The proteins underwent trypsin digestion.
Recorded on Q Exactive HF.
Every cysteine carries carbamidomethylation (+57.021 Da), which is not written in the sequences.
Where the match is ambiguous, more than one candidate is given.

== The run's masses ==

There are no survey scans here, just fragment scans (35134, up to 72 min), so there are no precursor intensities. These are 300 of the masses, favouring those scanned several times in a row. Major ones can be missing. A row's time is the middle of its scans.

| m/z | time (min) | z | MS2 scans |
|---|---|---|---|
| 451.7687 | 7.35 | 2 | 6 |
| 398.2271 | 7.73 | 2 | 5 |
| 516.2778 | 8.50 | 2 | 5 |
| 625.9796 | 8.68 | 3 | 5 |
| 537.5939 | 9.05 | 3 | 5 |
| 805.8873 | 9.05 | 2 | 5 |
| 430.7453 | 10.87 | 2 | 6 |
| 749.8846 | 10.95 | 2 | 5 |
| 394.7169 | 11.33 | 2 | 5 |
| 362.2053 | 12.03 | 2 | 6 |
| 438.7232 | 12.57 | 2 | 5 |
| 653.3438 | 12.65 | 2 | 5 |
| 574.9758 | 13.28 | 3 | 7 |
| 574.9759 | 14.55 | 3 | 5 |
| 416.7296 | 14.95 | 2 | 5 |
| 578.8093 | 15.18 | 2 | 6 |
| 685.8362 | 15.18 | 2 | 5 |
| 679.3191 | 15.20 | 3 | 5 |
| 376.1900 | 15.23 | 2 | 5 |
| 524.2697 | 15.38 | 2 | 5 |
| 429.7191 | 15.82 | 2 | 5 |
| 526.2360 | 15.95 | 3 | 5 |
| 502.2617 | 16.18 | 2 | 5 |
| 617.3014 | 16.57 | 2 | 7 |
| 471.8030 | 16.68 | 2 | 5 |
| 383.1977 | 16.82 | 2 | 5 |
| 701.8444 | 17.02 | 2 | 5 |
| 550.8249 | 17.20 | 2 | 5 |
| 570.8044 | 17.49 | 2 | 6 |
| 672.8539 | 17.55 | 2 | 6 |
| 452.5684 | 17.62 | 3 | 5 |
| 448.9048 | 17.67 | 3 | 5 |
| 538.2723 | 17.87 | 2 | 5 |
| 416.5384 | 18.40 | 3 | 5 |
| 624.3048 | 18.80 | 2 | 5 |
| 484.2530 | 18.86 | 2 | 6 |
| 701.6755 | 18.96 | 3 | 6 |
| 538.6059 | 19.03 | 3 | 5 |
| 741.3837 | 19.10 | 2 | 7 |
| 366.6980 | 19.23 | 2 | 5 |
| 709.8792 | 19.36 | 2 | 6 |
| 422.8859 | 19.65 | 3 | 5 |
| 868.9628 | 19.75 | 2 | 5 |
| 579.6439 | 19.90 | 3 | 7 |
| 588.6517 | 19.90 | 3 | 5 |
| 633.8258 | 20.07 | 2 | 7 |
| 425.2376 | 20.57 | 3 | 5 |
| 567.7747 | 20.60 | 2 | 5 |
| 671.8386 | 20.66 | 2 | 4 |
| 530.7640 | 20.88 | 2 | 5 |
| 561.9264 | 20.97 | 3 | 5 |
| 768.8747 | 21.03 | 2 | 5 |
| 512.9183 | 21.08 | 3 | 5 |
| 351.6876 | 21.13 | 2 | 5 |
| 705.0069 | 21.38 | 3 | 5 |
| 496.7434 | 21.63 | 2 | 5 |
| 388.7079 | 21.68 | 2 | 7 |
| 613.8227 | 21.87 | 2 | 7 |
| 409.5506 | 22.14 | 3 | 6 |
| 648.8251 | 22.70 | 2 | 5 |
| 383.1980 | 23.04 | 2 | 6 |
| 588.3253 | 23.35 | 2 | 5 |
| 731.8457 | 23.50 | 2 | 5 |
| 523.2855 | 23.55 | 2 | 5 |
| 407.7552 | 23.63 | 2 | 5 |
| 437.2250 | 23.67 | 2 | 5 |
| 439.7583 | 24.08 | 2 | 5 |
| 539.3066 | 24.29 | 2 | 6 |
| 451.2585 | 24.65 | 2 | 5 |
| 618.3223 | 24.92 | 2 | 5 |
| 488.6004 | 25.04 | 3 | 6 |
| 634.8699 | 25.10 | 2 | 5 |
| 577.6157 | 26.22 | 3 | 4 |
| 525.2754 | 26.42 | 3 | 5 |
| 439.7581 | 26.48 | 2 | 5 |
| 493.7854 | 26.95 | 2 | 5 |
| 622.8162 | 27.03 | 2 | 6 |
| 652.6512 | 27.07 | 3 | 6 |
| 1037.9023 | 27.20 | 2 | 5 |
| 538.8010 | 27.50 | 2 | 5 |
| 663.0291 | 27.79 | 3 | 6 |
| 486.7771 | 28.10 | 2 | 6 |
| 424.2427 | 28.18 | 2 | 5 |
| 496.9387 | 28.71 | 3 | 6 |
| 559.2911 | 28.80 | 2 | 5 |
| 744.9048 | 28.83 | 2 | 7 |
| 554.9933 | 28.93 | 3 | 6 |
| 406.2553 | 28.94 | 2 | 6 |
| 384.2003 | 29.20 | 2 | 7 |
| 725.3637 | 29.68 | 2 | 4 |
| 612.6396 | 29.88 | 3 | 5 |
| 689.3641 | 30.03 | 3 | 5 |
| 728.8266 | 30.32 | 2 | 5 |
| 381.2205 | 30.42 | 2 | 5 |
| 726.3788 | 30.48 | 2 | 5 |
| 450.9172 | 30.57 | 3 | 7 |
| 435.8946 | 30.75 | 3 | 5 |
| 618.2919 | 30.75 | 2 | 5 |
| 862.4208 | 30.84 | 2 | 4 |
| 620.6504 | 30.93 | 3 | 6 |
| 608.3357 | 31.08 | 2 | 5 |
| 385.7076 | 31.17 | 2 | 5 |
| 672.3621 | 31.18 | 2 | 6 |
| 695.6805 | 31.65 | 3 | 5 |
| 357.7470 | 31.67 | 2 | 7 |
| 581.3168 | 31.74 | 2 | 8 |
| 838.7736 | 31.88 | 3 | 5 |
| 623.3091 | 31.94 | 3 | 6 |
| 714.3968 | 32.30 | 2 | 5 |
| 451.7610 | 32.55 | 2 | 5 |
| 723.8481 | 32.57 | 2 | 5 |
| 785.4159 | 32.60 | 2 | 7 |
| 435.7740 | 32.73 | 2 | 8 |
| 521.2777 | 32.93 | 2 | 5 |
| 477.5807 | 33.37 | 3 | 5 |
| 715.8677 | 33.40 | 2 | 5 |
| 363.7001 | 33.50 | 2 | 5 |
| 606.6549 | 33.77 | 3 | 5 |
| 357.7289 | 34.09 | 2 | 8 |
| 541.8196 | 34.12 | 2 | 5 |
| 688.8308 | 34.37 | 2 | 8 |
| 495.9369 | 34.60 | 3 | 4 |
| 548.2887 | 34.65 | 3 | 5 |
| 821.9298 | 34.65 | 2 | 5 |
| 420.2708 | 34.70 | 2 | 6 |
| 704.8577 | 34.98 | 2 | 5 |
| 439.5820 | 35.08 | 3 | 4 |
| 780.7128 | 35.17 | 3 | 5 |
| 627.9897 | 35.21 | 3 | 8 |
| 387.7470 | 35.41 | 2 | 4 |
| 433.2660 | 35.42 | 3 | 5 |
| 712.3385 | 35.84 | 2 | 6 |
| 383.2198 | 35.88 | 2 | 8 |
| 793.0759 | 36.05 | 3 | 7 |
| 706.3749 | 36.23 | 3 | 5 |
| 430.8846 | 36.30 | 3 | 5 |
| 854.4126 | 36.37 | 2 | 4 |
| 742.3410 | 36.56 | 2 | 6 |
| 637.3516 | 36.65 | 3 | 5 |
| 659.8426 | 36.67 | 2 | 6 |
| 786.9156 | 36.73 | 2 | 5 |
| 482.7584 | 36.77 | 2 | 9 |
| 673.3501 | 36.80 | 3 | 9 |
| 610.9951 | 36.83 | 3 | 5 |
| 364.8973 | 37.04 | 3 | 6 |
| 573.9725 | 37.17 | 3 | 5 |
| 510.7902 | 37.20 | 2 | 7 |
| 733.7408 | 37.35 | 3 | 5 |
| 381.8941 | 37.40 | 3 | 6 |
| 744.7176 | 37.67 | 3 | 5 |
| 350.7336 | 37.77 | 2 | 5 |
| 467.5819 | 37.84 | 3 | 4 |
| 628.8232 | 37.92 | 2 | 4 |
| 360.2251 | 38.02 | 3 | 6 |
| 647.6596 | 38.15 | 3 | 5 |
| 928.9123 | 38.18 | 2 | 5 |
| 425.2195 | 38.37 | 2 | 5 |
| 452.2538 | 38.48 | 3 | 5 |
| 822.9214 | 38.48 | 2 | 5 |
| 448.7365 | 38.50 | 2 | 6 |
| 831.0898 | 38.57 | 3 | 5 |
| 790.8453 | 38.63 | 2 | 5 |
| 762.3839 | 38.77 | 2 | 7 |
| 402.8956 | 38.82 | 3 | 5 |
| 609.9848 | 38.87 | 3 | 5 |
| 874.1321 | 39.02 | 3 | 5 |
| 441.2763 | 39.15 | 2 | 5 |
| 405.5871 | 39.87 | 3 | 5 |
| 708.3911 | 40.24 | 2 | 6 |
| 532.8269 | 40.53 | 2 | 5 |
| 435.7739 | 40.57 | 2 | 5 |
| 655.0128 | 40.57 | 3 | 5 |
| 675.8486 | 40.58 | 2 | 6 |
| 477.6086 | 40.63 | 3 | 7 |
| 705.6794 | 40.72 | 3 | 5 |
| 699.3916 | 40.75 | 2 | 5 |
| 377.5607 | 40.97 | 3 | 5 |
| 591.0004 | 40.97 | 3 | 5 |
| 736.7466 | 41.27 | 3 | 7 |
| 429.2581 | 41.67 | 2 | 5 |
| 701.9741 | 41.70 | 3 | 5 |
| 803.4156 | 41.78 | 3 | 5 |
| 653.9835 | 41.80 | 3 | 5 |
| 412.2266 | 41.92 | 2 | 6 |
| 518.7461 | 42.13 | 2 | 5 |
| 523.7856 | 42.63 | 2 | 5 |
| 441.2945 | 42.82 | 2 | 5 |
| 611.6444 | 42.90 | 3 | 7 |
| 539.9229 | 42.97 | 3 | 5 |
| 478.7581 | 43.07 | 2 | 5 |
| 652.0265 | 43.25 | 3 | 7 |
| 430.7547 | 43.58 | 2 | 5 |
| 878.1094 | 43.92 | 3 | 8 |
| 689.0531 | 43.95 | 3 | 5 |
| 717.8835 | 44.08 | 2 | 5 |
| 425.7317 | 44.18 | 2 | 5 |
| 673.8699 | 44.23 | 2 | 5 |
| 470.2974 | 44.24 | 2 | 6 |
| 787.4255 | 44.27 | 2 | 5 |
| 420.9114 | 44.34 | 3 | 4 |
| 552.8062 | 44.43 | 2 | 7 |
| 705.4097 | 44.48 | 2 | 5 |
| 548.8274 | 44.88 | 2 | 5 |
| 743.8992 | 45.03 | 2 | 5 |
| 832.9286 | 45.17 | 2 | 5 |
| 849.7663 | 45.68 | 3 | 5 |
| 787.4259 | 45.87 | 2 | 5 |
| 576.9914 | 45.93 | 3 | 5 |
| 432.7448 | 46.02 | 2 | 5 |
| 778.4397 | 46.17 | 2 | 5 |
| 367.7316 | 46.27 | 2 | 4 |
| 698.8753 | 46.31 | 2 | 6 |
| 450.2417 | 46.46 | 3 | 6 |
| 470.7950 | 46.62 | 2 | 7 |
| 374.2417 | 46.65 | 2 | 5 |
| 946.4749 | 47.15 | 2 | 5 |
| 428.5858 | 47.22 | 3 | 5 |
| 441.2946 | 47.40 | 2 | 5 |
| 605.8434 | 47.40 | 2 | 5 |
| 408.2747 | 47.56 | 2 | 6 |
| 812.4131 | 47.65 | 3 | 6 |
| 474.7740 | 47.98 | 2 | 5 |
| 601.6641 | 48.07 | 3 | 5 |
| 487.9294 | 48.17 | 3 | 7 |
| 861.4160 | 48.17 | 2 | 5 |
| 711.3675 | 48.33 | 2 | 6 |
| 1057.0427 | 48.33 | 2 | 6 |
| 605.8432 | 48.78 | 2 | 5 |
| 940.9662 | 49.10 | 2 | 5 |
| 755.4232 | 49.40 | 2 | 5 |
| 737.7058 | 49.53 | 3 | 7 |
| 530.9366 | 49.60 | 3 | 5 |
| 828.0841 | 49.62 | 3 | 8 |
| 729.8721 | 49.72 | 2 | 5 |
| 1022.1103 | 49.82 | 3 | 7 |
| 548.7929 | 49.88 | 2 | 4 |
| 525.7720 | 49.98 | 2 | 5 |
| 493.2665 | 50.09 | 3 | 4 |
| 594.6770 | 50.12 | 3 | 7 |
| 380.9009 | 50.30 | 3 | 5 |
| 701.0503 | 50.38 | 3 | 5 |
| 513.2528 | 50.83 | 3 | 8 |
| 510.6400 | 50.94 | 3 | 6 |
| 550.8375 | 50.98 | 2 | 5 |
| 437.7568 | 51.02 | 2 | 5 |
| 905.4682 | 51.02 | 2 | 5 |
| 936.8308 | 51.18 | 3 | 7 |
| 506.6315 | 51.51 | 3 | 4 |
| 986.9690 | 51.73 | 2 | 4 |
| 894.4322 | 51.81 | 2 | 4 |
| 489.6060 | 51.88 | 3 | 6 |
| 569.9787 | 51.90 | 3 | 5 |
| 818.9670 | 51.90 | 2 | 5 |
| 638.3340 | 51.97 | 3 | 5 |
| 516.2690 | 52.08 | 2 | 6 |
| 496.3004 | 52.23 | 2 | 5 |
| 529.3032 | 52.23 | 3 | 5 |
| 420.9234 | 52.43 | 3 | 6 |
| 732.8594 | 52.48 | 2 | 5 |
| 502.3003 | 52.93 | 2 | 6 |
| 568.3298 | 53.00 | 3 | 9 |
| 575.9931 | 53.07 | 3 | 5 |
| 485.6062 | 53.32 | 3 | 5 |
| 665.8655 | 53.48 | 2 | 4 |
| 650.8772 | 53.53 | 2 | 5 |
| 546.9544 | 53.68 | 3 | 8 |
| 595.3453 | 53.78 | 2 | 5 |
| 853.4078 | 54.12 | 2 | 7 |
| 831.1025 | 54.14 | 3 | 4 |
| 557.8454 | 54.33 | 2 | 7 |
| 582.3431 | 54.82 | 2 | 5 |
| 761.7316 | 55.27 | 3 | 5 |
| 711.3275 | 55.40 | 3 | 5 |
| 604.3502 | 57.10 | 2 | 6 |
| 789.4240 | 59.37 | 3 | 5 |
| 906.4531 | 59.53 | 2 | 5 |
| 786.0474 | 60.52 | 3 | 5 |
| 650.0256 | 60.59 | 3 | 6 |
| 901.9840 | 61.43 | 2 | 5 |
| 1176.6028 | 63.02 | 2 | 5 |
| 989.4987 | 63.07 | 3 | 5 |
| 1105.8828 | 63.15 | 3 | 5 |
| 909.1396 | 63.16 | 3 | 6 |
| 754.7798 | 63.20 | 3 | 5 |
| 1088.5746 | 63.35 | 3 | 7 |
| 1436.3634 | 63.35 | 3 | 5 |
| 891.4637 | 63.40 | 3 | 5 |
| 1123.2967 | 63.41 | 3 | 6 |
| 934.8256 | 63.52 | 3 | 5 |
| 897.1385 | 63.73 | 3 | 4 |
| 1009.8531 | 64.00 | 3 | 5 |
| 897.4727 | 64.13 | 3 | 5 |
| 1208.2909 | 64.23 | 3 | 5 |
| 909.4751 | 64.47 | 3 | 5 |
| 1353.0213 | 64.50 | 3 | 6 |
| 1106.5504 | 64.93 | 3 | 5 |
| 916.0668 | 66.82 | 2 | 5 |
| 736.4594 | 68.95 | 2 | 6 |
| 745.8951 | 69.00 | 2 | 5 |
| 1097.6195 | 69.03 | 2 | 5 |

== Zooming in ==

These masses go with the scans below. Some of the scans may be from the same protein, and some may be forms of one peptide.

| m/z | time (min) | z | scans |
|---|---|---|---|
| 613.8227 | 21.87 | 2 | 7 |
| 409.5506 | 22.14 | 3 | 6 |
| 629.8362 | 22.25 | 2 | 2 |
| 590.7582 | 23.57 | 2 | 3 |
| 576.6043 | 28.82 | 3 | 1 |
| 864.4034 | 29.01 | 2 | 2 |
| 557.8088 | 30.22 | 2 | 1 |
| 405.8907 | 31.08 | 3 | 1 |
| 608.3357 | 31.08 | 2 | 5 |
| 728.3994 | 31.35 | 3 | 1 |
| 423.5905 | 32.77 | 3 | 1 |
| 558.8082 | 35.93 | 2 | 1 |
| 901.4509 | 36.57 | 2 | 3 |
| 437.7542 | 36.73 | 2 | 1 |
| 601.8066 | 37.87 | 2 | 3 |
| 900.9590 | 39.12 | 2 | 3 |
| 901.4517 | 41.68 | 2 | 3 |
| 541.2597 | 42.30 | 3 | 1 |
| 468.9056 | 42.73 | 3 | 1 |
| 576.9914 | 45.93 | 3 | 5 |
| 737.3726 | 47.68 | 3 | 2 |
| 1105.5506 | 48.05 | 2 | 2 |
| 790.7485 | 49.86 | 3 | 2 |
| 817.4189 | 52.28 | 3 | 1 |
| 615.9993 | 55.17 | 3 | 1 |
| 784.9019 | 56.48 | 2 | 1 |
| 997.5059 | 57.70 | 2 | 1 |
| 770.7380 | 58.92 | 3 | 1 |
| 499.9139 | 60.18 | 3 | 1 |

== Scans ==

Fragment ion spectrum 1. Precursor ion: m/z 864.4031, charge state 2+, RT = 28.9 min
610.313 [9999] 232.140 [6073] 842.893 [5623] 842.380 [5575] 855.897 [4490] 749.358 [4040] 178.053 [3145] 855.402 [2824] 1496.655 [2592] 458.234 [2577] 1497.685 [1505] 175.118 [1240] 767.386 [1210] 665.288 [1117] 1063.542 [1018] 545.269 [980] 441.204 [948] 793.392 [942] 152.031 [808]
Proposed sequence: TEYDRGVNTFSPEGR (confident)
Peak labels: 175.118 -> y(1), 232.140 -> y(2), 441.204 -> y(4)-NH3, 458.234 -> y(4), 545.269 -> y(5), 610.313 -> y(11)²⁺, 665.288 -> b(5), 749.358 -> y(13)²⁺, 793.392 -> y(7), 855.402 -> precursor-H2O²⁺, 855.897 -> precursor-NH3²⁺, 1496.655 -> b(13), 1497.685 -> y(13)

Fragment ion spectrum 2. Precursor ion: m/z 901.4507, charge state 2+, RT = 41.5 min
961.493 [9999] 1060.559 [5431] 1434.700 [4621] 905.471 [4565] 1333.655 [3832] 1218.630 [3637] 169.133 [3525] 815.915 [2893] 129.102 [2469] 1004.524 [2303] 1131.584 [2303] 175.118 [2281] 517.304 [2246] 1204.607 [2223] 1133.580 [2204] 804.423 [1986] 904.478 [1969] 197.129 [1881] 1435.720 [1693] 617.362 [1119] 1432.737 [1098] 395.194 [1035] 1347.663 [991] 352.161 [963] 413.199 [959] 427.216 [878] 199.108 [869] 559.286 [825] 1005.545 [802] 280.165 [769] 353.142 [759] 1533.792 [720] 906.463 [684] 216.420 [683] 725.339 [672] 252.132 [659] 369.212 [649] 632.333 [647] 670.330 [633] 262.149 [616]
Proposed sequence: GNPTVEAEVTTAN[+0.9840]GVVSR (confident)
Peak labels: 175.118 -> y(1), 262.149 -> y(2), 352.161 -> b(4)-H2O, 353.142 -> b(4)-NH3, 427.216 -> int. PTVE, 517.304 -> y(5), 632.333 -> y(6), 804.423 -> y(8), 815.915 -> y(16)²⁺, 905.471 -> y(9), 1004.524 -> y(10), 1133.580 -> y(11), 1204.607 -> y(12), 1333.655 -> y(13), 1432.737 -> y(14), 1533.792 -> y(15)

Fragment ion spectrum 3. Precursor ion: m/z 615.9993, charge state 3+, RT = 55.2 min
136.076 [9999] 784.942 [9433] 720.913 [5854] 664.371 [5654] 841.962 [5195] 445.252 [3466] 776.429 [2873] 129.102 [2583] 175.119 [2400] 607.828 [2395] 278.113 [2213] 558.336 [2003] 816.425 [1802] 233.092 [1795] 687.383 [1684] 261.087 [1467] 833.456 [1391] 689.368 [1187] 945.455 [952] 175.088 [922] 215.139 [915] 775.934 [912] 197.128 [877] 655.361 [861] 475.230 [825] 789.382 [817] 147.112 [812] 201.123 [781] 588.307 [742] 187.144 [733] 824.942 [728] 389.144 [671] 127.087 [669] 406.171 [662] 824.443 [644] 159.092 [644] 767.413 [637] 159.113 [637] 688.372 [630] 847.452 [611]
Proposed sequence: YNQLLRIEEELGNVR (confident)
Peak labels: 136.076 -> immonium Y, 175.119 -> y(1), 261.087 -> b(2)-NH3, 278.113 -> b(2), 389.144 -> b(3)-NH3, 406.171 -> b(3), 445.252 -> y(4), 558.336 -> y(5), 607.828 -> y(10)²⁺, 655.361 -> y(11)-H2O²⁺, 664.371 -> y(11)²⁺, 687.383 -> y(6), 720.913 -> y(12)²⁺, 775.934 -> y(13)-H2O²⁺, 776.429 -> y(13)-NH3²⁺, 784.942 -> y(13)²⁺, 816.425 -> y(7), 833.456 -> y(14)-NH3²⁺, 841.962 -> y(14)²⁺

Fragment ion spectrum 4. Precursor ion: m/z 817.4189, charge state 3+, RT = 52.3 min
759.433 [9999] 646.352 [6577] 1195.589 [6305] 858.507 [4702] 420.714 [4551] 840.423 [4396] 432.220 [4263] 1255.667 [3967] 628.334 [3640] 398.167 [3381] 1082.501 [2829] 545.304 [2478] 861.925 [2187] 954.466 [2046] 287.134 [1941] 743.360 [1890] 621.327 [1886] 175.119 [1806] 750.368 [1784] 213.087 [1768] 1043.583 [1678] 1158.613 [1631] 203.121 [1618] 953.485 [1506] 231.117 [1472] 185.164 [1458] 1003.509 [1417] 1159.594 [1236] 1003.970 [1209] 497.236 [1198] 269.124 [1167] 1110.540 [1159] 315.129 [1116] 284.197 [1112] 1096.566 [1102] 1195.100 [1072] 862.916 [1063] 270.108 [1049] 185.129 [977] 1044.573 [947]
Proposed sequence: TSSSVEKSFELPDGQVITIGAER (probable)
Peak labels: 175.119 -> y(1), 213.087 -> int. PD, 270.108 -> int. PDG, 287.134 -> y(2)-NH3, 398.167 -> int. PDGQ, 432.220 -> y(4), 497.236 -> int. PDGQV, 545.304 -> y(5), 628.334 -> y(12)²⁺, 646.352 -> y(6), 759.433 -> y(7), 858.507 -> y(8), 953.485 -> b(18)²⁺, 1043.583 -> y(10), 1082.501 -> b(10), 1158.613 -> y(11), 1195.589 -> b(11), 1255.667 -> y(12)

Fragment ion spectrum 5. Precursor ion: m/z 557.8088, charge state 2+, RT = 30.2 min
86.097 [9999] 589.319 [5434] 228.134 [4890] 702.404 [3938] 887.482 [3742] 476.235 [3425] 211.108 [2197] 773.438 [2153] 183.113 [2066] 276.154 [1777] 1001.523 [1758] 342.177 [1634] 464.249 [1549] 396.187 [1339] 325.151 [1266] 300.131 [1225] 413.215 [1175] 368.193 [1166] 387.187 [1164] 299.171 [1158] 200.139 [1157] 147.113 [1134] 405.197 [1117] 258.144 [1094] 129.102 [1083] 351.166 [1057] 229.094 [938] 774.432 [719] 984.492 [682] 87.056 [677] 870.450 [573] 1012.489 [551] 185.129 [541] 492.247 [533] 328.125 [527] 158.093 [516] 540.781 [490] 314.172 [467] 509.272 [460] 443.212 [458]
Proposed sequence: no peptide assigned

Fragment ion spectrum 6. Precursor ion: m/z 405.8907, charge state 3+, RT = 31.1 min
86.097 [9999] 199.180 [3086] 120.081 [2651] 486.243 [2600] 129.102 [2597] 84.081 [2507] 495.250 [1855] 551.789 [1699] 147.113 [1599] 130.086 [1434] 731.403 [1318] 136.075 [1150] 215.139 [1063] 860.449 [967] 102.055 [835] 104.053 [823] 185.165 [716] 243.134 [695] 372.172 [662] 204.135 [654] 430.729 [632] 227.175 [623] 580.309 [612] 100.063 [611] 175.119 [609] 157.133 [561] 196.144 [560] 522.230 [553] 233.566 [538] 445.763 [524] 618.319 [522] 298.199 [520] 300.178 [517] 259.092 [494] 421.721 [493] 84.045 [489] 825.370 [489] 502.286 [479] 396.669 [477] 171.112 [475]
Proposed sequence: LLEELERGEK (confident)
Peak labels: 84.045 -> immonium E-H2O, 84.081 -> immonium K-NH3, 86.097 -> immonium L/I, 102.055 -> immonium E, 129.102 -> y(1)-H2O, 130.086 -> y(1)-NH3, 147.113 -> y(1), 199.180 -> a(2), 215.139 -> int. LE-CO, 227.175 -> b(2), 243.134 -> int. LE, 259.092 -> int. EE, 421.721 -> y(7)-H2O²⁺, 430.729 -> y(7)²⁺, 486.243 -> y(8)-H2O²⁺, 495.250 -> y(8)²⁺, 551.789 -> y(9)²⁺, 618.319 -> y(5), 731.403 -> y(6), 860.449 -> y(7)

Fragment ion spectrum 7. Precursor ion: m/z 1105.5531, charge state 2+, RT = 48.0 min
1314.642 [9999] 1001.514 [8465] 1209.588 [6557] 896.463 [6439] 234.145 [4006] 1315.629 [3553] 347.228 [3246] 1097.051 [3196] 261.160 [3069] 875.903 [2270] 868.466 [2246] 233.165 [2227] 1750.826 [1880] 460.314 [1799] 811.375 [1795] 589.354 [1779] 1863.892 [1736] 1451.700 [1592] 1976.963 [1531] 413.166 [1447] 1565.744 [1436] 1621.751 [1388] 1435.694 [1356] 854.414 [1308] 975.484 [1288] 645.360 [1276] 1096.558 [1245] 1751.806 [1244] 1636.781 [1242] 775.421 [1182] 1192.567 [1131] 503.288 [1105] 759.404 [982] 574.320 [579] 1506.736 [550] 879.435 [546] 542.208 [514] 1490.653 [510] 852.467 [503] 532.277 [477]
Proposed sequence: unidentified

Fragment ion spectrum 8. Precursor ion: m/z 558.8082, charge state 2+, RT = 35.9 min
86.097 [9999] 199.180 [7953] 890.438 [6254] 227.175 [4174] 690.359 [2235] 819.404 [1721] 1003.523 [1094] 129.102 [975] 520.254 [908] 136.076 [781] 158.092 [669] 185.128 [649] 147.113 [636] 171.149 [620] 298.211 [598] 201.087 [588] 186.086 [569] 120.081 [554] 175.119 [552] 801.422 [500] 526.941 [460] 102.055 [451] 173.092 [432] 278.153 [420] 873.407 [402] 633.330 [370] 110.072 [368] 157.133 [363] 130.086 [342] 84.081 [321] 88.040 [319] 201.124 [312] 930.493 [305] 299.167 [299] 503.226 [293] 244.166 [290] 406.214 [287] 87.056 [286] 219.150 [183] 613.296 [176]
Proposed sequence: LLAEGLNQMK (confident)
Peak labels: 84.081 -> immonium K-NH3, 86.097 -> immonium L/I, 87.056 -> immonium N, 102.055 -> immonium E, 129.102 -> y(1)-H2O, 130.086 -> y(1)-NH3, 147.113 -> y(1), 157.133 -> int. LA-CO, 173.092 -> int. AE-CO, 185.128 -> int. LA, 199.180 -> a(2), 201.087 -> int. AE, 227.175 -> b(2), 278.153 -> y(2), 298.211 -> b(3), 406.214 -> y(3), 503.226 -> y(4)-NH3, 520.254 -> y(4), 690.359 -> y(6), 819.404 -> y(7), 873.407 -> y(8)-NH3, 890.438 -> y(8), 1003.523 -> y(9)

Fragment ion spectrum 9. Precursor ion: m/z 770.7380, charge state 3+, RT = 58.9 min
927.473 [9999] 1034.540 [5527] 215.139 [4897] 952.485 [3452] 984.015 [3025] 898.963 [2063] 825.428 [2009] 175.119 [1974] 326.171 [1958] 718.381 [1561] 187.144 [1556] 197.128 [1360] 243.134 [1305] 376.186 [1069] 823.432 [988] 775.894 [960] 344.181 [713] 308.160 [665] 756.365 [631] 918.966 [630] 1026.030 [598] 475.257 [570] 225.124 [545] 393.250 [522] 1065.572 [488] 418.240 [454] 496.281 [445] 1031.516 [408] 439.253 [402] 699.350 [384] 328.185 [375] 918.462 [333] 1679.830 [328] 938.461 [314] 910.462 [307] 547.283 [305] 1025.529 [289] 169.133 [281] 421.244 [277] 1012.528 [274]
Proposed sequence: EITLGFVDLLRDDYIEKDR (confident)
Peak labels: 175.119 -> y(1), 215.139 -> a(2), 225.124 -> b(2)-H2O, 243.134 -> b(2), 326.171 -> b(3)-H2O, 328.185 -> int. VDL, 344.181 -> b(3), 418.240 -> y(3), 439.253 -> b(4)-H2O, 475.257 -> int. FVDL, 496.281 -> b(5)-H2O, 547.283 -> y(4), 718.381 -> y(11)²⁺, 775.894 -> y(12)²⁺, 823.432 -> y(6), 825.428 -> y(13)²⁺, 898.963 -> y(14)²⁺, 918.462 -> y(15)-H2O²⁺, 918.966 -> y(15)-NH3²⁺, 927.473 -> y(15)²⁺, 938.461 -> y(7), 984.015 -> y(16)²⁺, 1025.529 -> y(17)-H2O²⁺, 1026.030 -> y(17)-NH3²⁺, 1034.540 -> y(17)²⁺

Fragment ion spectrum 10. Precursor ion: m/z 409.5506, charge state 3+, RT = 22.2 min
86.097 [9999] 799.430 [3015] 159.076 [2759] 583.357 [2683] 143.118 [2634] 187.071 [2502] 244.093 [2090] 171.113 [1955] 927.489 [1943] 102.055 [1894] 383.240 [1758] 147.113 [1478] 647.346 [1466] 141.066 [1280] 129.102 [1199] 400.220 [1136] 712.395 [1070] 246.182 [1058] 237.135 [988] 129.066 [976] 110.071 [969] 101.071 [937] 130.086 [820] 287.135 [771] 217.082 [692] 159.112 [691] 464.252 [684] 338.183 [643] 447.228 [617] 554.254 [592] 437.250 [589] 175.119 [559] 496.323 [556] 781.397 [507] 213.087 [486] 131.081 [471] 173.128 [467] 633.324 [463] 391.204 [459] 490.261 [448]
Proposed sequence: LGEGASESLHVK (confident)
Peak labels: 86.097 -> immonium L/I, 101.071 -> int. GA-CO, 102.055 -> immonium E, 110.071 -> immonium H, 129.066 -> int. GA, 129.102 -> y(1)-H2O, 130.086 -> y(1)-NH3, 131.081 -> int. AS-CO, 141.066 -> int. AS-H2O, 143.118 -> a(2), 147.113 -> y(1), 159.076 -> int. AS, 171.113 -> b(2), 187.071 -> int. GE, 217.082 -> int. SE, 237.135 -> int. HV, 244.093 -> int. GEG, 246.182 -> y(2), 338.183 -> int. SLH, 383.240 -> y(3), 400.220 -> y(7)²⁺, 437.250 -> int. SLHV, 464.252 -> y(9)²⁺, 496.323 -> y(4), 583.357 -> y(5), 712.395 -> y(6), 799.430 -> y(7), 927.489 -> y(9)

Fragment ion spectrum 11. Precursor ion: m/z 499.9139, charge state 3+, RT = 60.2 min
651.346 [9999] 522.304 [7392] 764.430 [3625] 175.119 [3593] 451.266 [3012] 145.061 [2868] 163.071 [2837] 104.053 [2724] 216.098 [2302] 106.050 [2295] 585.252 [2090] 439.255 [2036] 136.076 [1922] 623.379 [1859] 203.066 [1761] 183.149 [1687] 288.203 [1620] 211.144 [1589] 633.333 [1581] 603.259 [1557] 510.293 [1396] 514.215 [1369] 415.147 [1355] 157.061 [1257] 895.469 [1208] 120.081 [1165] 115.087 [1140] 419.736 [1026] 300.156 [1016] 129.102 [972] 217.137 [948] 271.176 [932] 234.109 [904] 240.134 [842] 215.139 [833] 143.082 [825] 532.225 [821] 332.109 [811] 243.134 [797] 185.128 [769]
Proposed sequence: SDETVAMIEAYLR (confident)
Peak labels: 104.053 -> immonium M, 136.076 -> immonium Y, 175.119 -> y(1), 203.066 -> b(2), 215.139 -> int. IE-CO, 243.134 -> int. IE, 271.176 -> y(2)-NH3, 288.203 -> y(2), 332.109 -> b(3), 415.147 -> b(4)-H2O, 451.266 -> y(3), 514.215 -> b(5)-H2O, 522.304 -> y(4), 532.225 -> b(5), 585.252 -> b(6)-H2O, 603.259 -> b(6), 633.333 -> y(5)-H2O, 651.346 -> y(5), 764.430 -> y(6), 895.469 -> y(7)

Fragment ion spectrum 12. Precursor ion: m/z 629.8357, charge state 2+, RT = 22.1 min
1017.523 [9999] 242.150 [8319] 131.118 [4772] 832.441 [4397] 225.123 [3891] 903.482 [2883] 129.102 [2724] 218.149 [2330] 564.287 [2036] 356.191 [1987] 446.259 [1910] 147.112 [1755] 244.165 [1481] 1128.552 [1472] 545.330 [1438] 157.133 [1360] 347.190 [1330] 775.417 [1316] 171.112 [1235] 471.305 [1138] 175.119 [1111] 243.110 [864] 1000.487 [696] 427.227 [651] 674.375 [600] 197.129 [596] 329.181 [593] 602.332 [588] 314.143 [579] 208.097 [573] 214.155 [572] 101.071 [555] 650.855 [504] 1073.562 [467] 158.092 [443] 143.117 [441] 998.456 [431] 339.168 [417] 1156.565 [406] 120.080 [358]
Proposed sequence: no reliable match

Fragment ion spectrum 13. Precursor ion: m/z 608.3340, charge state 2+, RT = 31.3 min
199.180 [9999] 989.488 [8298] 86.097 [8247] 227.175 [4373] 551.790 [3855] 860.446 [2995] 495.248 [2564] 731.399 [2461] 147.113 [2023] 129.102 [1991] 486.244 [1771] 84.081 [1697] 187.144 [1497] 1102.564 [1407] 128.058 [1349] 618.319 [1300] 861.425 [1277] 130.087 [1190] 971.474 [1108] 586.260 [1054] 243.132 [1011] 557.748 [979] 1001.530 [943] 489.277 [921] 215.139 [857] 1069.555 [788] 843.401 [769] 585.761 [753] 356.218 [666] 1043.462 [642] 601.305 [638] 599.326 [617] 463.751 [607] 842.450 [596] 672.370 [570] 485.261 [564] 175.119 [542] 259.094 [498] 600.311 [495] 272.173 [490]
Same neutral mass as scan 6, at another charge and at about the same time. Shared peaks include that scan's b(2), y(1), y(5), y(6), y(7), y(8)²⁺ and y(9)²⁺.
Proposed sequence: LLEELERGEK (confident)
Peak labels: 84.081 -> immonium K-NH3, 86.097 -> immonium L/I, 129.102 -> y(1)-H2O, 130.087 -> y(1)-NH3, 147.113 -> y(1), 199.180 -> a(2), 215.139 -> int. LE-CO, 227.175 -> b(2), 243.132 -> int. LE, 259.094 -> int. EE, 356.218 -> b(3), 485.261 -> b(4), 486.244 -> y(8)-H2O²⁺, 489.277 -> y(4), 495.248 -> y(8)²⁺, 551.790 -> y(9)²⁺, 599.326 -> precursor-H2O²⁺, 600.311 -> y(5)-H2O, 618.319 -> y(5), 731.399 -> y(6), 860.446 -> y(7), 971.474 -> y(8)-H2O, 989.488 -> y(8), 1069.555 -> b(9), 1102.564 -> y(9)

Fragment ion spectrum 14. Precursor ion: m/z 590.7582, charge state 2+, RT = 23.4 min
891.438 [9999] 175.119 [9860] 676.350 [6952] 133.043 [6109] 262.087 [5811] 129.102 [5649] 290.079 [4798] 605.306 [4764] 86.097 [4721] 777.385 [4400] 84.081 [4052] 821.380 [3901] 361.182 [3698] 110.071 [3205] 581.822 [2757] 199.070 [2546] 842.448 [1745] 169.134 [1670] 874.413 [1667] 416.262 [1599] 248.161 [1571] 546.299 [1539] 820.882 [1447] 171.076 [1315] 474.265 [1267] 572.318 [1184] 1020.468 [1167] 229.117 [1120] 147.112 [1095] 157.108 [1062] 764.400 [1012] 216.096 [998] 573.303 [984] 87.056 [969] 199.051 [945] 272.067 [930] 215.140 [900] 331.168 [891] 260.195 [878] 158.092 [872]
Proposed sequence: CENTAMLGER (confident)
Peak labels: 86.097 -> immonium L/I, 87.056 -> immonium N, 133.043 -> a(1), 157.108 -> y(1)-H2O, 158.092 -> y(1)-NH3, 175.119 -> y(1), 216.096 -> int. NT, 262.087 -> a(2), 272.067 -> b(2)-H2O, 290.079 -> b(2), 361.182 -> y(3), 474.265 -> y(4), 605.306 -> y(5), 676.350 -> y(6), 777.385 -> y(7), 874.413 -> y(8)-NH3, 891.438 -> y(8), 1020.468 -> y(9)

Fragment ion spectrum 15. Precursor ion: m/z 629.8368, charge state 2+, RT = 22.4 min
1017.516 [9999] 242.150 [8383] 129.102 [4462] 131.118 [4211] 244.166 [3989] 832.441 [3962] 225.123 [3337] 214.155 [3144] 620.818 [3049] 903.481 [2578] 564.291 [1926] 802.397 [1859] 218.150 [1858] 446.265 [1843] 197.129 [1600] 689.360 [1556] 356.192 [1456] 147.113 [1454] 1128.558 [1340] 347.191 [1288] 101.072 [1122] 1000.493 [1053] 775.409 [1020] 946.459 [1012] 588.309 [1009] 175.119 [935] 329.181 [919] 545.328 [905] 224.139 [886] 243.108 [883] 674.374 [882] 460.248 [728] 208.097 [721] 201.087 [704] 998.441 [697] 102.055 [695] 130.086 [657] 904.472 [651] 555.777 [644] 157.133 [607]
Proposed sequence: unassigned

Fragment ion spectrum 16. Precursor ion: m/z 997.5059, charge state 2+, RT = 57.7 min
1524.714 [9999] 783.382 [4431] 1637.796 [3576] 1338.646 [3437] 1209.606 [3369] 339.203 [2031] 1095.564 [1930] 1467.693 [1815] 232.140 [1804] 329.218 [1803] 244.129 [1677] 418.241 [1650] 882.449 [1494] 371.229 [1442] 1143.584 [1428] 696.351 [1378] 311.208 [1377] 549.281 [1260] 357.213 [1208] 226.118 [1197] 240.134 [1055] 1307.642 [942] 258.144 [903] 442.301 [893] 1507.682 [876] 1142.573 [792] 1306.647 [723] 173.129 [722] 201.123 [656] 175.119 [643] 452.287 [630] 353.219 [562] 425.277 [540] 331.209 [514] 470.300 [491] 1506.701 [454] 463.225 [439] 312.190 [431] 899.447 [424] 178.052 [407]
Proposed sequence: VASILGDENVNVSFMSVGR (confident)
Peak labels: 173.129 -> int. SI-CO, 175.119 -> y(1), 201.123 -> int. SI, 226.118 -> int. SVG-H2O, 232.140 -> y(2), 240.134 -> b(3)-H2O, 244.129 -> int. SVG, 258.144 -> b(3), 331.209 -> y(3), 353.219 -> b(4)-H2O, 371.229 -> b(4), 418.241 -> y(4), 549.281 -> y(5), 696.351 -> y(6), 783.382 -> y(7), 882.449 -> y(8), 899.447 -> b(9), 1095.564 -> y(10), 1209.606 -> y(11), 1338.646 -> y(12)

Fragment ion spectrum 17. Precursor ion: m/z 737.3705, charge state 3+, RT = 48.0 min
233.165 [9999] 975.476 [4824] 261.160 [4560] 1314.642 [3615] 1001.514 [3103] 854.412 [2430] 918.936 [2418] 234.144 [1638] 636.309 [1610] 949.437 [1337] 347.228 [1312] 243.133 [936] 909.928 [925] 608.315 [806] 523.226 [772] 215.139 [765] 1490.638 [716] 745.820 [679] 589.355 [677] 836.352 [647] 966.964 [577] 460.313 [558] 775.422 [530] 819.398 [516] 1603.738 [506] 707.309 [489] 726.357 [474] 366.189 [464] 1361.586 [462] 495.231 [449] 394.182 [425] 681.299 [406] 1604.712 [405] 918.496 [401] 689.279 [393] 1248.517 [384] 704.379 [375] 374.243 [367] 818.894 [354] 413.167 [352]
Proposed sequence: none found

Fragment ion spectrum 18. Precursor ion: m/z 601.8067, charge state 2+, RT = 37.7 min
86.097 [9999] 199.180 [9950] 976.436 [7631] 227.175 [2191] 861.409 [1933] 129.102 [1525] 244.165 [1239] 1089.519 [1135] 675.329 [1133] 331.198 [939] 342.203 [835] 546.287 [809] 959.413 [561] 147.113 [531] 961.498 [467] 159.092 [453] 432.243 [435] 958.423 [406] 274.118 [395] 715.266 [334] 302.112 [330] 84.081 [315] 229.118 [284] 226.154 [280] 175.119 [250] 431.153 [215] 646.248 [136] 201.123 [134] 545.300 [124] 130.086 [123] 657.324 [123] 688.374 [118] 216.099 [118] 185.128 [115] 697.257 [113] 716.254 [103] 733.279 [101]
Proposed sequence: ILDWENTSPK (confident)
Peak labels: 84.081 -> immonium K-NH3, 86.097 -> immonium L/I, 129.102 -> y(1)-H2O, 130.086 -> y(1)-NH3, 147.113 -> y(1), 159.092 -> immonium W, 199.180 -> a(2), 201.123 -> int. LD-CO, 216.099 -> int. NT, 226.154 -> y(2)-H2O, 227.175 -> b(2), 229.118 -> int. LD, 244.165 -> y(2), 274.118 -> int. DW-CO, 302.112 -> int. DW, 331.198 -> y(3), 342.203 -> b(3), 431.153 -> int. DWE, 432.243 -> y(4), 546.287 -> y(5), 657.324 -> b(5), 675.329 -> y(6), 861.409 -> y(7), 958.423 -> y(8)-H2O, 959.413 -> y(8)-NH3, 976.436 -> y(8), 1089.519 -> y(9)

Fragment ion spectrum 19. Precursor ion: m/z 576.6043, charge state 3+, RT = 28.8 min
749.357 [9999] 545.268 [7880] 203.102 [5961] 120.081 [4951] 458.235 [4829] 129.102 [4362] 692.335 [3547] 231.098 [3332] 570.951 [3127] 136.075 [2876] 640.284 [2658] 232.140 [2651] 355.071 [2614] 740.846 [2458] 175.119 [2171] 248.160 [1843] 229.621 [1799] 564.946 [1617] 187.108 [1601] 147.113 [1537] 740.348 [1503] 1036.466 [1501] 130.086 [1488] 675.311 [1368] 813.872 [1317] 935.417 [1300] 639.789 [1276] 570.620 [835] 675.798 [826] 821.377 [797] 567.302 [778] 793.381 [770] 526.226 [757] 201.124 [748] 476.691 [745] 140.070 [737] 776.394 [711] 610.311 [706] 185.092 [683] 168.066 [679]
The same neutral mass as scan 1, at another charge and at about the same time. Recurring here: that scan's y(1), y(2), y(4), y(5), y(7), y(11)²⁺ and y(13)²⁺.
Proposed sequence: TEYDRGVNTFSPEGR (confident)
Peak labels: 120.081 -> immonium F, 136.075 -> immonium Y, 175.119 -> y(1), 185.092 -> int. SP, 203.102 -> a(2), 229.621 -> y(4)²⁺, 231.098 -> b(2), 232.140 -> y(2), 458.235 -> y(4), 545.268 -> y(5), 610.311 -> y(11)²⁺, 675.311 -> y(6)-NH3, 675.798 -> b(12)-NH3²⁺, 692.335 -> y(6), 740.348 -> y(13)-H2O²⁺, 740.846 -> y(13)-NH3²⁺, 749.357 -> y(13)²⁺, 793.381 -> y(7), 813.872 -> y(14)²⁺, 821.377 -> b(7), 935.417 -> b(8), 1036.466 -> b(9)

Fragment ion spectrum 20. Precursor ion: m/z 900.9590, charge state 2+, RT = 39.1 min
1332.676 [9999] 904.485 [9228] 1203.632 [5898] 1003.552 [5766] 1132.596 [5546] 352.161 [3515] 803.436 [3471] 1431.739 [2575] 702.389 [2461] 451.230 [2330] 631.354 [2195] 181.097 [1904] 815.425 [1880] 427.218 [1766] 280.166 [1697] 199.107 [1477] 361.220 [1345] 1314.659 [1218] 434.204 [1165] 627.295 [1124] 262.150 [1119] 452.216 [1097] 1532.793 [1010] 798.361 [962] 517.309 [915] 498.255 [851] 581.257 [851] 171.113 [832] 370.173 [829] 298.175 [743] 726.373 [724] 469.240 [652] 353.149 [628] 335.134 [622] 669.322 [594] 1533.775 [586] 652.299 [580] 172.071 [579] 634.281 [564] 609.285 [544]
Compared with scan 2, this peptide measures about 0.98 Da lighter. Shared peaks include scan 2's y(2) and y(5). Shifted by that mass: that scan's y(6) to 631.354, y(8) to 803.436, y(9) to 904.485, y(10) to 1003.552, y(11) to 1132.596.
Proposed sequence: GNPTVEAEVTTANGVVSR (confident)
Peak labels: 171.113 -> int. PT-CO, 172.071 -> b(2), 181.097 -> int. PT-H2O, 199.107 -> int. PT, 262.150 -> y(2), 280.166 -> int. PTV-H2O, 298.175 -> int. PTV, 352.161 -> b(4)-H2O, 353.149 -> b(4)-NH3, 361.220 -> y(3), 370.173 -> b(4), 427.218 -> int. PTVE, 451.230 -> b(5)-H2O, 452.216 -> b(5)-NH3, 469.240 -> b(5), 498.255 -> int. PTVEA, 517.309 -> y(5), 581.257 -> b(6)-NH3, 627.295 -> int. PTVEAE, 631.354 -> y(6), 652.299 -> b(7)-NH3, 669.322 -> b(7), 702.389 -> y(7), 798.361 -> b(8), 803.436 -> y(8), 815.425 -> y(16)²⁺, 904.485 -> y(9), 1003.552 -> y(10), 1132.596 -> y(11), 1203.632 -> y(12), 1314.659 -> y(13)-H2O, 1332.676 -> y(13), 1431.739 -> y(14), 1532.793 -> y(15)

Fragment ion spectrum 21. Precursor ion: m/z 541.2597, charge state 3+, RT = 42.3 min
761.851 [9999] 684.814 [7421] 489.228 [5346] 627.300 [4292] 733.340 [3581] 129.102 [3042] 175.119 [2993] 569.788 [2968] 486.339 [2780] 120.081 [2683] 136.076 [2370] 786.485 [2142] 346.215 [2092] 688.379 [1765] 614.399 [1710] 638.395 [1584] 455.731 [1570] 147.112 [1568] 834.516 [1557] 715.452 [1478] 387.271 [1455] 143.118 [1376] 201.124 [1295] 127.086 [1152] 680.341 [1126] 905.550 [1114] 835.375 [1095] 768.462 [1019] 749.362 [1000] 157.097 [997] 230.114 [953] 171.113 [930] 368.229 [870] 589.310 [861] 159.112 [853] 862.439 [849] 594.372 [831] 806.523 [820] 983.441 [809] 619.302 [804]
Proposed sequence: VGPEDVDRVDMAYR (probable)
Peak labels: 129.102 -> a(2), 136.076 -> immonium Y, 157.097 -> b(2), 175.119 -> y(1), 455.731 -> y(7)²⁺, 489.228 -> y(12)³⁺, 684.814 -> y(11)²⁺, 733.340 -> y(12)²⁺, 761.851 -> y(13)²⁺

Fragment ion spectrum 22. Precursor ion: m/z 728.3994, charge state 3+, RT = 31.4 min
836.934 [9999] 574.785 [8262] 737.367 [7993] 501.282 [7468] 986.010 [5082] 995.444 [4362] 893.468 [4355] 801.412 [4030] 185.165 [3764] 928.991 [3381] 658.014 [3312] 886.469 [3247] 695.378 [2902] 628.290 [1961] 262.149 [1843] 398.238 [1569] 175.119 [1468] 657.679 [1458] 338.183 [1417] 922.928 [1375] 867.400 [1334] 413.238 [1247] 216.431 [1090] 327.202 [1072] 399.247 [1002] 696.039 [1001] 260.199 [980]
Proposed sequence: VINALAKPIDGRGEISASESR (probable)
Peak labels: 175.119 -> y(1), 185.165 -> a(2), 262.149 -> y(2), 327.202 -> b(3), 398.238 -> b(4), 574.785 -> y(11)²⁺, 657.679 -> y(19)³⁺, 658.014 -> y(19)³⁺ M+1, 737.367 -> y(14)²⁺, 801.412 -> y(15)²⁺, 836.934 -> y(16)²⁺, 893.468 -> y(17)²⁺, 928.991 -> y(18)²⁺, 986.010 -> y(19)²⁺

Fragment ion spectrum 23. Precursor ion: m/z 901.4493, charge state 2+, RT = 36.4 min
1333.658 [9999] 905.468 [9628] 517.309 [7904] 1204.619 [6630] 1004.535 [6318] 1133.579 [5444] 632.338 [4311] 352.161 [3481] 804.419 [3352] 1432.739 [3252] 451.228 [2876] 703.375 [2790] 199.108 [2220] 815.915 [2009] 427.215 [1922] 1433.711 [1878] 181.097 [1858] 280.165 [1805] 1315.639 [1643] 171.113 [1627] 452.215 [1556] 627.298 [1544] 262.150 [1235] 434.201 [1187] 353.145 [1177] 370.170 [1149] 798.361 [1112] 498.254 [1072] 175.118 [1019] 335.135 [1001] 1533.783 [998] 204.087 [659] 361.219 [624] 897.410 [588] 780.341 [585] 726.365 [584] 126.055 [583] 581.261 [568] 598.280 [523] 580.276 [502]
The same precursor as scan 2, but 5 min earlier. Shared peaks include scan 2's y(8), y(9), y(10), y(11), y(12), y(13), y(15) and y(16)²⁺.
Proposed sequence: GNPTVEAEVTTAN[+0.9840]GVVSR (confident)
Peak labels: 171.113 -> int. PT-CO, 175.118 -> y(1), 181.097 -> int. PT-H2O, 199.108 -> int. PT, 262.150 -> y(2), 352.161 -> b(4)-H2O, 353.145 -> b(4)-NH3, 361.219 -> y(3), 370.170 -> b(4), 427.215 -> int. PTVE, 451.228 -> b(5)-H2O, 452.215 -> b(5)-NH3, 498.254 -> int. PTVEA, 517.309 -> y(5), 580.276 -> b(6)-H2O, 581.261 -> b(6)-NH3, 598.280 -> b(6), 627.298 -> int. PTVEAE, 632.338 -> y(6), 703.375 -> y(7), 798.361 -> b(8), 804.419 -> y(8), 815.915 -> y(16)²⁺, 905.468 -> y(9), 1004.535 -> y(10), 1133.579 -> y(11), 1204.619 -> y(12), 1315.639 -> y(13)-H2O, 1333.658 -> y(13), 1533.783 -> y(15)

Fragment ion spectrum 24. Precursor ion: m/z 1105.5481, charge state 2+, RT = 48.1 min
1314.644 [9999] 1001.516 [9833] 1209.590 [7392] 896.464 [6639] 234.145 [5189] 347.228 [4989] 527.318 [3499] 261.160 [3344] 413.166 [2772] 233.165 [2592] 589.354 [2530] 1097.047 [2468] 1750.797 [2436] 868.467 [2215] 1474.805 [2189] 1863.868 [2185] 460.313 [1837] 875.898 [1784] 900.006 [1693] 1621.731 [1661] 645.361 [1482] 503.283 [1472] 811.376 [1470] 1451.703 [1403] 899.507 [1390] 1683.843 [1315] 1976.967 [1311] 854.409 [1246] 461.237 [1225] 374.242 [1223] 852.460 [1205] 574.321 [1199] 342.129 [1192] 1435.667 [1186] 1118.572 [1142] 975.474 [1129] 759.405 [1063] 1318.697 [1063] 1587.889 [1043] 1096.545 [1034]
Proposed sequence: no peptide assigned

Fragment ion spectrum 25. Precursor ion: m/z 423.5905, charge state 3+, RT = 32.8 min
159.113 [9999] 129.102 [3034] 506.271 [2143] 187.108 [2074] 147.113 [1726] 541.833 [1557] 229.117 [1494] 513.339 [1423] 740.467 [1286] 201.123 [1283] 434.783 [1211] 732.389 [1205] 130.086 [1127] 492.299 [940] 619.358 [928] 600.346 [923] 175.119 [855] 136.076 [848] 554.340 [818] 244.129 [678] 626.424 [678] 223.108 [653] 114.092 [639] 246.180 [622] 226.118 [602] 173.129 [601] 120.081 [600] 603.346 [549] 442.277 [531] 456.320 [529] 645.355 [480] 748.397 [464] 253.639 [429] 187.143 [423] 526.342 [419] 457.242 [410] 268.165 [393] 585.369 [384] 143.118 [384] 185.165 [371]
Proposed sequence: SVVDKNLGPLVK (confident)
Peak labels: 129.102 -> y(1)-H2O, 130.086 -> y(1)-NH3, 147.113 -> y(1), 159.113 -> a(2), 187.108 -> b(2), 244.129 -> int. DK, 246.180 -> y(2), 268.165 -> b(3)-H2O, 434.783 -> y(8)²⁺, 456.320 -> y(4), 457.242 -> int. VDKN, 492.299 -> y(9)²⁺, 513.339 -> y(5), 541.833 -> y(10)²⁺, 626.424 -> y(6), 740.467 -> y(7)

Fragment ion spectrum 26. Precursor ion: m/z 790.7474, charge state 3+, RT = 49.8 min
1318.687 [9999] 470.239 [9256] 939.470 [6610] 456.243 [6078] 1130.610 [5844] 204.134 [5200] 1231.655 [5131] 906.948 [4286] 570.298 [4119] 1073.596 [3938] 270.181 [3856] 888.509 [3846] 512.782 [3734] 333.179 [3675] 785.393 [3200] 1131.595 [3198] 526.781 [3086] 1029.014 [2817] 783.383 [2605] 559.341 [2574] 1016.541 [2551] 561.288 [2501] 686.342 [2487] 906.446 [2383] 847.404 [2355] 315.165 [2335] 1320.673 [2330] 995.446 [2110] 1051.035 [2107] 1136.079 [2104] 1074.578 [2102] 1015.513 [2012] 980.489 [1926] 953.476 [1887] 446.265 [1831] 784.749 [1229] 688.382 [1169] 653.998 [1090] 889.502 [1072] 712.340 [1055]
Proposed sequence: VGLADKMSHISTGGGASLELLEGK (confident)
Peak labels: 204.134 -> y(2), 270.181 -> b(3), 315.165 -> y(3)-H2O, 333.179 -> y(3), 446.265 -> y(4), 456.243 -> b(5), 470.239 -> b(9)²⁺, 526.781 -> b(10)²⁺, 559.341 -> y(5), 561.288 -> b(11)-H2O²⁺, 570.298 -> b(11)²⁺, 688.382 -> y(6), 784.749 -> precursor-H2O³⁺, 785.393 -> b(17)²⁺, 888.509 -> y(8), 906.446 -> b(19)²⁺, 906.948 -> b(19)²⁺ M+1, 939.470 -> b(9), 1015.513 -> y(20)²⁺, 1051.035 -> y(21)²⁺, 1073.596 -> y(11), 1130.610 -> y(12), 1136.079 -> y(23)²⁺, 1231.655 -> y(13), 1318.687 -> y(14)

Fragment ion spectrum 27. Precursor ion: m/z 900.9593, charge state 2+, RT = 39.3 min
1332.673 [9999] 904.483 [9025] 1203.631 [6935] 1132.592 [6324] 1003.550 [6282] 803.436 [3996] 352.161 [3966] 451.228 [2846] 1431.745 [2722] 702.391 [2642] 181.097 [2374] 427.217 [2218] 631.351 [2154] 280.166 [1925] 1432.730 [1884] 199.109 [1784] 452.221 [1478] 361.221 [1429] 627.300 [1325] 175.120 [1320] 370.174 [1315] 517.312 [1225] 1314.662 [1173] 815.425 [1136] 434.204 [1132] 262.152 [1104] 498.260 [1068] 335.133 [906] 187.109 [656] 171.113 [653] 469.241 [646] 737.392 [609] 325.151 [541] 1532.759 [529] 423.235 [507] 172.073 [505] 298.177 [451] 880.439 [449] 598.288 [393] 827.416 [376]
Same precursor as scan 20 and at about the same time. The peaks in common include that scan's y(8), y(9), y(10), y(11), y(12), y(13), y(14) and y(16)²⁺.
Proposed sequence: GNPTVEAEVTTANGVVSR (confident)
Peak labels: 171.113 -> int. PT-CO, 172.073 -> b(2), 175.120 -> y(1), 181.097 -> int. PT-H2O, 187.109 -> int. VS, 199.109 -> int. PT, 262.152 -> y(2), 280.166 -> int. PTV-H2O, 298.177 -> int. PTV, 352.161 -> b(4)-H2O, 361.221 -> y(3), 370.174 -> b(4), 427.217 -> int. PTVE, 451.228 -> b(5)-H2O, 452.221 -> b(5)-NH3, 469.241 -> b(5), 498.260 -> int. PTVEA, 517.312 -> y(5), 598.288 -> b(6), 627.300 -> int. PTVEAE, 631.351 -> y(6), 702.391 -> y(7), 803.436 -> y(8), 815.425 -> y(16)²⁺, 904.483 -> y(9), 1003.550 -> y(10), 1132.592 -> y(11), 1203.631 -> y(12), 1314.662 -> y(13)-H2O, 1332.673 -> y(13), 1431.745 -> y(14)

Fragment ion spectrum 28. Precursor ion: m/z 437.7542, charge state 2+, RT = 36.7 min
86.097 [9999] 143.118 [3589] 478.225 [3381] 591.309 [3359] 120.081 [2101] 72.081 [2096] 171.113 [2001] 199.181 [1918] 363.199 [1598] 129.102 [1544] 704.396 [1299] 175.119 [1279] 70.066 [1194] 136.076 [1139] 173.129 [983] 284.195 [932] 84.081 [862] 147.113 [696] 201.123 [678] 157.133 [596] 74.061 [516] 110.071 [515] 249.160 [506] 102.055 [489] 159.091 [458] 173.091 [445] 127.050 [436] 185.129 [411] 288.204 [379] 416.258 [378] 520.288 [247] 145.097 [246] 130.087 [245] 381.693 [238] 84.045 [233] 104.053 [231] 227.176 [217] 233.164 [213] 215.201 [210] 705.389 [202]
Proposed sequence: GLLIDTSR (likely)
Peak labels: 74.061 -> immonium T, 86.097 -> immonium L/I, 143.118 -> a(2), 171.113 -> b(2), 175.119 -> y(1), 199.181 -> int. LL-CO, 227.176 -> int. LL, 284.195 -> b(3), 363.199 -> y(3), 478.225 -> y(4), 591.309 -> y(5), 704.396 -> y(6)

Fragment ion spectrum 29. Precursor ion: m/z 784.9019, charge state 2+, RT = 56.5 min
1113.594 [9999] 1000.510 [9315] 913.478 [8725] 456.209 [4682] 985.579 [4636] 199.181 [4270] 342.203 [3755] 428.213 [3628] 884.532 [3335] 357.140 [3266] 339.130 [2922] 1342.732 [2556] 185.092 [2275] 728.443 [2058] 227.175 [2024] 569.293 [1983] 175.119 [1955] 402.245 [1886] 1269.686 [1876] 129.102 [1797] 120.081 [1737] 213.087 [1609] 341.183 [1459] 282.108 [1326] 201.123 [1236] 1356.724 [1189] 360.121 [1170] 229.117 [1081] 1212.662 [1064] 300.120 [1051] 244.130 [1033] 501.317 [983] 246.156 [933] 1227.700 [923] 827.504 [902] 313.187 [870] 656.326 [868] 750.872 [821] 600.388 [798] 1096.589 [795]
Proposed sequence: no peptide assigned

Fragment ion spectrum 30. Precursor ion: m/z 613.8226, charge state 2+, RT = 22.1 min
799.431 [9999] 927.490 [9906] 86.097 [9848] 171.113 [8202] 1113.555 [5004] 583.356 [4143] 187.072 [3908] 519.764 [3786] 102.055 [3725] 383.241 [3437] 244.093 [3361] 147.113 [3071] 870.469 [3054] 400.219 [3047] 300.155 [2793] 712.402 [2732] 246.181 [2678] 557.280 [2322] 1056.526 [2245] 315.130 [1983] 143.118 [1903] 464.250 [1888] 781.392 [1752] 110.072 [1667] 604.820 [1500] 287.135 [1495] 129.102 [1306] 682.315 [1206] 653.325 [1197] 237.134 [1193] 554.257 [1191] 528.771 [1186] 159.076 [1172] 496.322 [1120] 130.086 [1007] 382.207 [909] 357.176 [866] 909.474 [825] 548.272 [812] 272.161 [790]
The same neutral mass as scan 10, at another charge and at about the same time. Recurring here: scan 10's y(3), y(4), y(5), y(6), y(7), y(7)²⁺, y(9) and y(9)²⁺.
Proposed sequence: LGEGASESLHVK (confident)
Peak labels: 86.097 -> immonium L/I, 102.055 -> immonium E, 110.072 -> immonium H, 129.102 -> y(1)-H2O, 130.086 -> y(1)-NH3, 143.118 -> a(2), 147.113 -> y(1), 159.076 -> int. AS, 171.113 -> b(2), 187.072 -> int. GE, 237.134 -> int. HV, 244.093 -> int. GEG, 246.181 -> y(2), 272.161 -> a(3), 300.155 -> b(3), 315.130 -> int. GEGA, 357.176 -> b(4), 383.241 -> y(3), 400.219 -> y(7)²⁺, 464.250 -> y(9)²⁺, 496.322 -> y(4), 519.764 -> y(10)-H2O²⁺, 528.771 -> y(10)²⁺, 548.272 -> y(11)-H2O²⁺, 557.280 -> y(11)²⁺, 583.356 -> y(5), 604.820 -> precursor-H2O²⁺, 712.402 -> y(6), 799.431 -> y(7), 870.469 -> y(8), 909.474 -> y(9)-H2O, 927.490 -> y(9), 1056.526 -> y(10), 1113.555 -> y(11)

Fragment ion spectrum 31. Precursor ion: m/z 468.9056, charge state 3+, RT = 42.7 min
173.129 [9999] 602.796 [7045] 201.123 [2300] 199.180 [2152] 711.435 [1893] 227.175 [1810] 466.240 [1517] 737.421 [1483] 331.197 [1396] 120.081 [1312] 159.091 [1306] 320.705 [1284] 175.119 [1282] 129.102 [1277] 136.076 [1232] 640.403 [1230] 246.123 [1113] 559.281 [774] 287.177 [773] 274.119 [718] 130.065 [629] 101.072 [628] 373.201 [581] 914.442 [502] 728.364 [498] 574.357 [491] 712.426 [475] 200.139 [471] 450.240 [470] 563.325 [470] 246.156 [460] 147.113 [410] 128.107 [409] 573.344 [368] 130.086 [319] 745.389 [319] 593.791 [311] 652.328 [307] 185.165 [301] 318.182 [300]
Proposed sequence: TVSWWGDEIRR (confident)
Peak labels: 159.091 -> immonium W, 173.129 -> a(2), 175.119 -> y(1), 201.123 -> b(2), 246.123 -> int. SW-CO, 274.119 -> int. SW, 287.177 -> y(4)²⁺, 373.201 -> y(6)²⁺, 466.240 -> y(7)²⁺, 559.281 -> y(8)²⁺, 573.344 -> y(4), 593.791 -> y(9)-H2O²⁺, 602.796 -> y(9)²⁺, 652.328 -> y(10)²⁺, 728.364 -> y(6)-NH3, 745.389 -> y(6), 914.442 -> y(7)-NH3

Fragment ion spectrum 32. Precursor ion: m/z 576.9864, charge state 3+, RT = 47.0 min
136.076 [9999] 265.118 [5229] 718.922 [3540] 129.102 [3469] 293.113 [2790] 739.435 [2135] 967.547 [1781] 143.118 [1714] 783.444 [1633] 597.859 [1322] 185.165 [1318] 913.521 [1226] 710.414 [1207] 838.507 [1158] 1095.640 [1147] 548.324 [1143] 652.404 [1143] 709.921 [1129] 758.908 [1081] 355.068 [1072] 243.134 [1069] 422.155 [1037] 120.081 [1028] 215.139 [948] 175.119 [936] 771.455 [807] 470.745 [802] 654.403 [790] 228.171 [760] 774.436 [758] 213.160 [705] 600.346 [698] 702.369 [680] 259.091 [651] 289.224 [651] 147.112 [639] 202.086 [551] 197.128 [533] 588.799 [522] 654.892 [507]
Proposed sequence: YDEIIKEVSSYLK[+14.0157]K (possible) / YEDIIKEVSSYLK[+14.0157]K (unlikely)
Two adjacent residues could be the other way round.
Peak labels (first sequence): 129.102 -> y(1)-H2O, 136.076 -> immonium Y, 147.112 -> y(1), 289.224 -> y(2), 548.324 -> y(9)²⁺, 652.404 -> y(5), 739.435 -> y(6), 774.436 -> y(13)-H2O²⁺, 783.444 -> y(13)²⁺, 838.507 -> y(7), 967.547 -> y(8), 1095.640 -> y(9)

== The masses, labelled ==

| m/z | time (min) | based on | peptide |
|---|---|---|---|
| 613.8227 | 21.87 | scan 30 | LGEGASESLHVK |
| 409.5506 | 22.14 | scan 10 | LGEGASESLHVK |
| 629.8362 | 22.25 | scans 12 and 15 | not assigned |
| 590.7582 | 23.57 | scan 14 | CENTAMLGER |
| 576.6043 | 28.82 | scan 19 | TEYDRGVNTFSPEGR |
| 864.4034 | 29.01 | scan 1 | TEYDRGVNTFSPEGR |
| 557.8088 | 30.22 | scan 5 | not assigned |
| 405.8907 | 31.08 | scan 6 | LLEELERGEK |
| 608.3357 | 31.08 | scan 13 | LLEELERGEK |
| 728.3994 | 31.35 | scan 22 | VINALAKPIDGRGEISASESR |
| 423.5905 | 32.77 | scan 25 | SVVDKNLGPLVK |
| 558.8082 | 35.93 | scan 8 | LLAEGLNQMK |
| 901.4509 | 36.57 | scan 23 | GNPTVEAEVTTAN[+0.9840]GVVSR |
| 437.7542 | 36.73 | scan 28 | GLLIDTSR (uncertain) |
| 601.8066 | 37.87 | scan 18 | ILDWENTSPK |
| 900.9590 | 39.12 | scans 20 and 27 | GNPTVEAEVTTANGVVSR |
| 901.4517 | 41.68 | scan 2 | GNPTVEAEVTTAN[+0.9840]GVVSR |
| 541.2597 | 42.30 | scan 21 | VGPEDVDRVDMAYR |
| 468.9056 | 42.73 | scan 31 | TVSWWGDEIRR |
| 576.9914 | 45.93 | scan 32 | YDEIIKEVSSYLK[+14.0157]K (uncertain) |
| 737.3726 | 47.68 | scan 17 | not assigned |
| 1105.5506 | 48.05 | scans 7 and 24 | not assigned |
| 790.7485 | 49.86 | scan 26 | VGLADKMSHISTGGGASLELLEGK |
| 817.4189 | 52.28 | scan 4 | TSSSVEKSFELPDGQVITIGAER |
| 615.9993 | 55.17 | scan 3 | YNQLLRIEEELGNVR |
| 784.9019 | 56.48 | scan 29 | not assigned |
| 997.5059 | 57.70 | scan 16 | VASILGDENVNVSFMSVGR |
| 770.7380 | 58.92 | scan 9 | EITLGFVDLLRDDYIEKDR |
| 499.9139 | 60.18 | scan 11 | SDETVAMIEAYLR |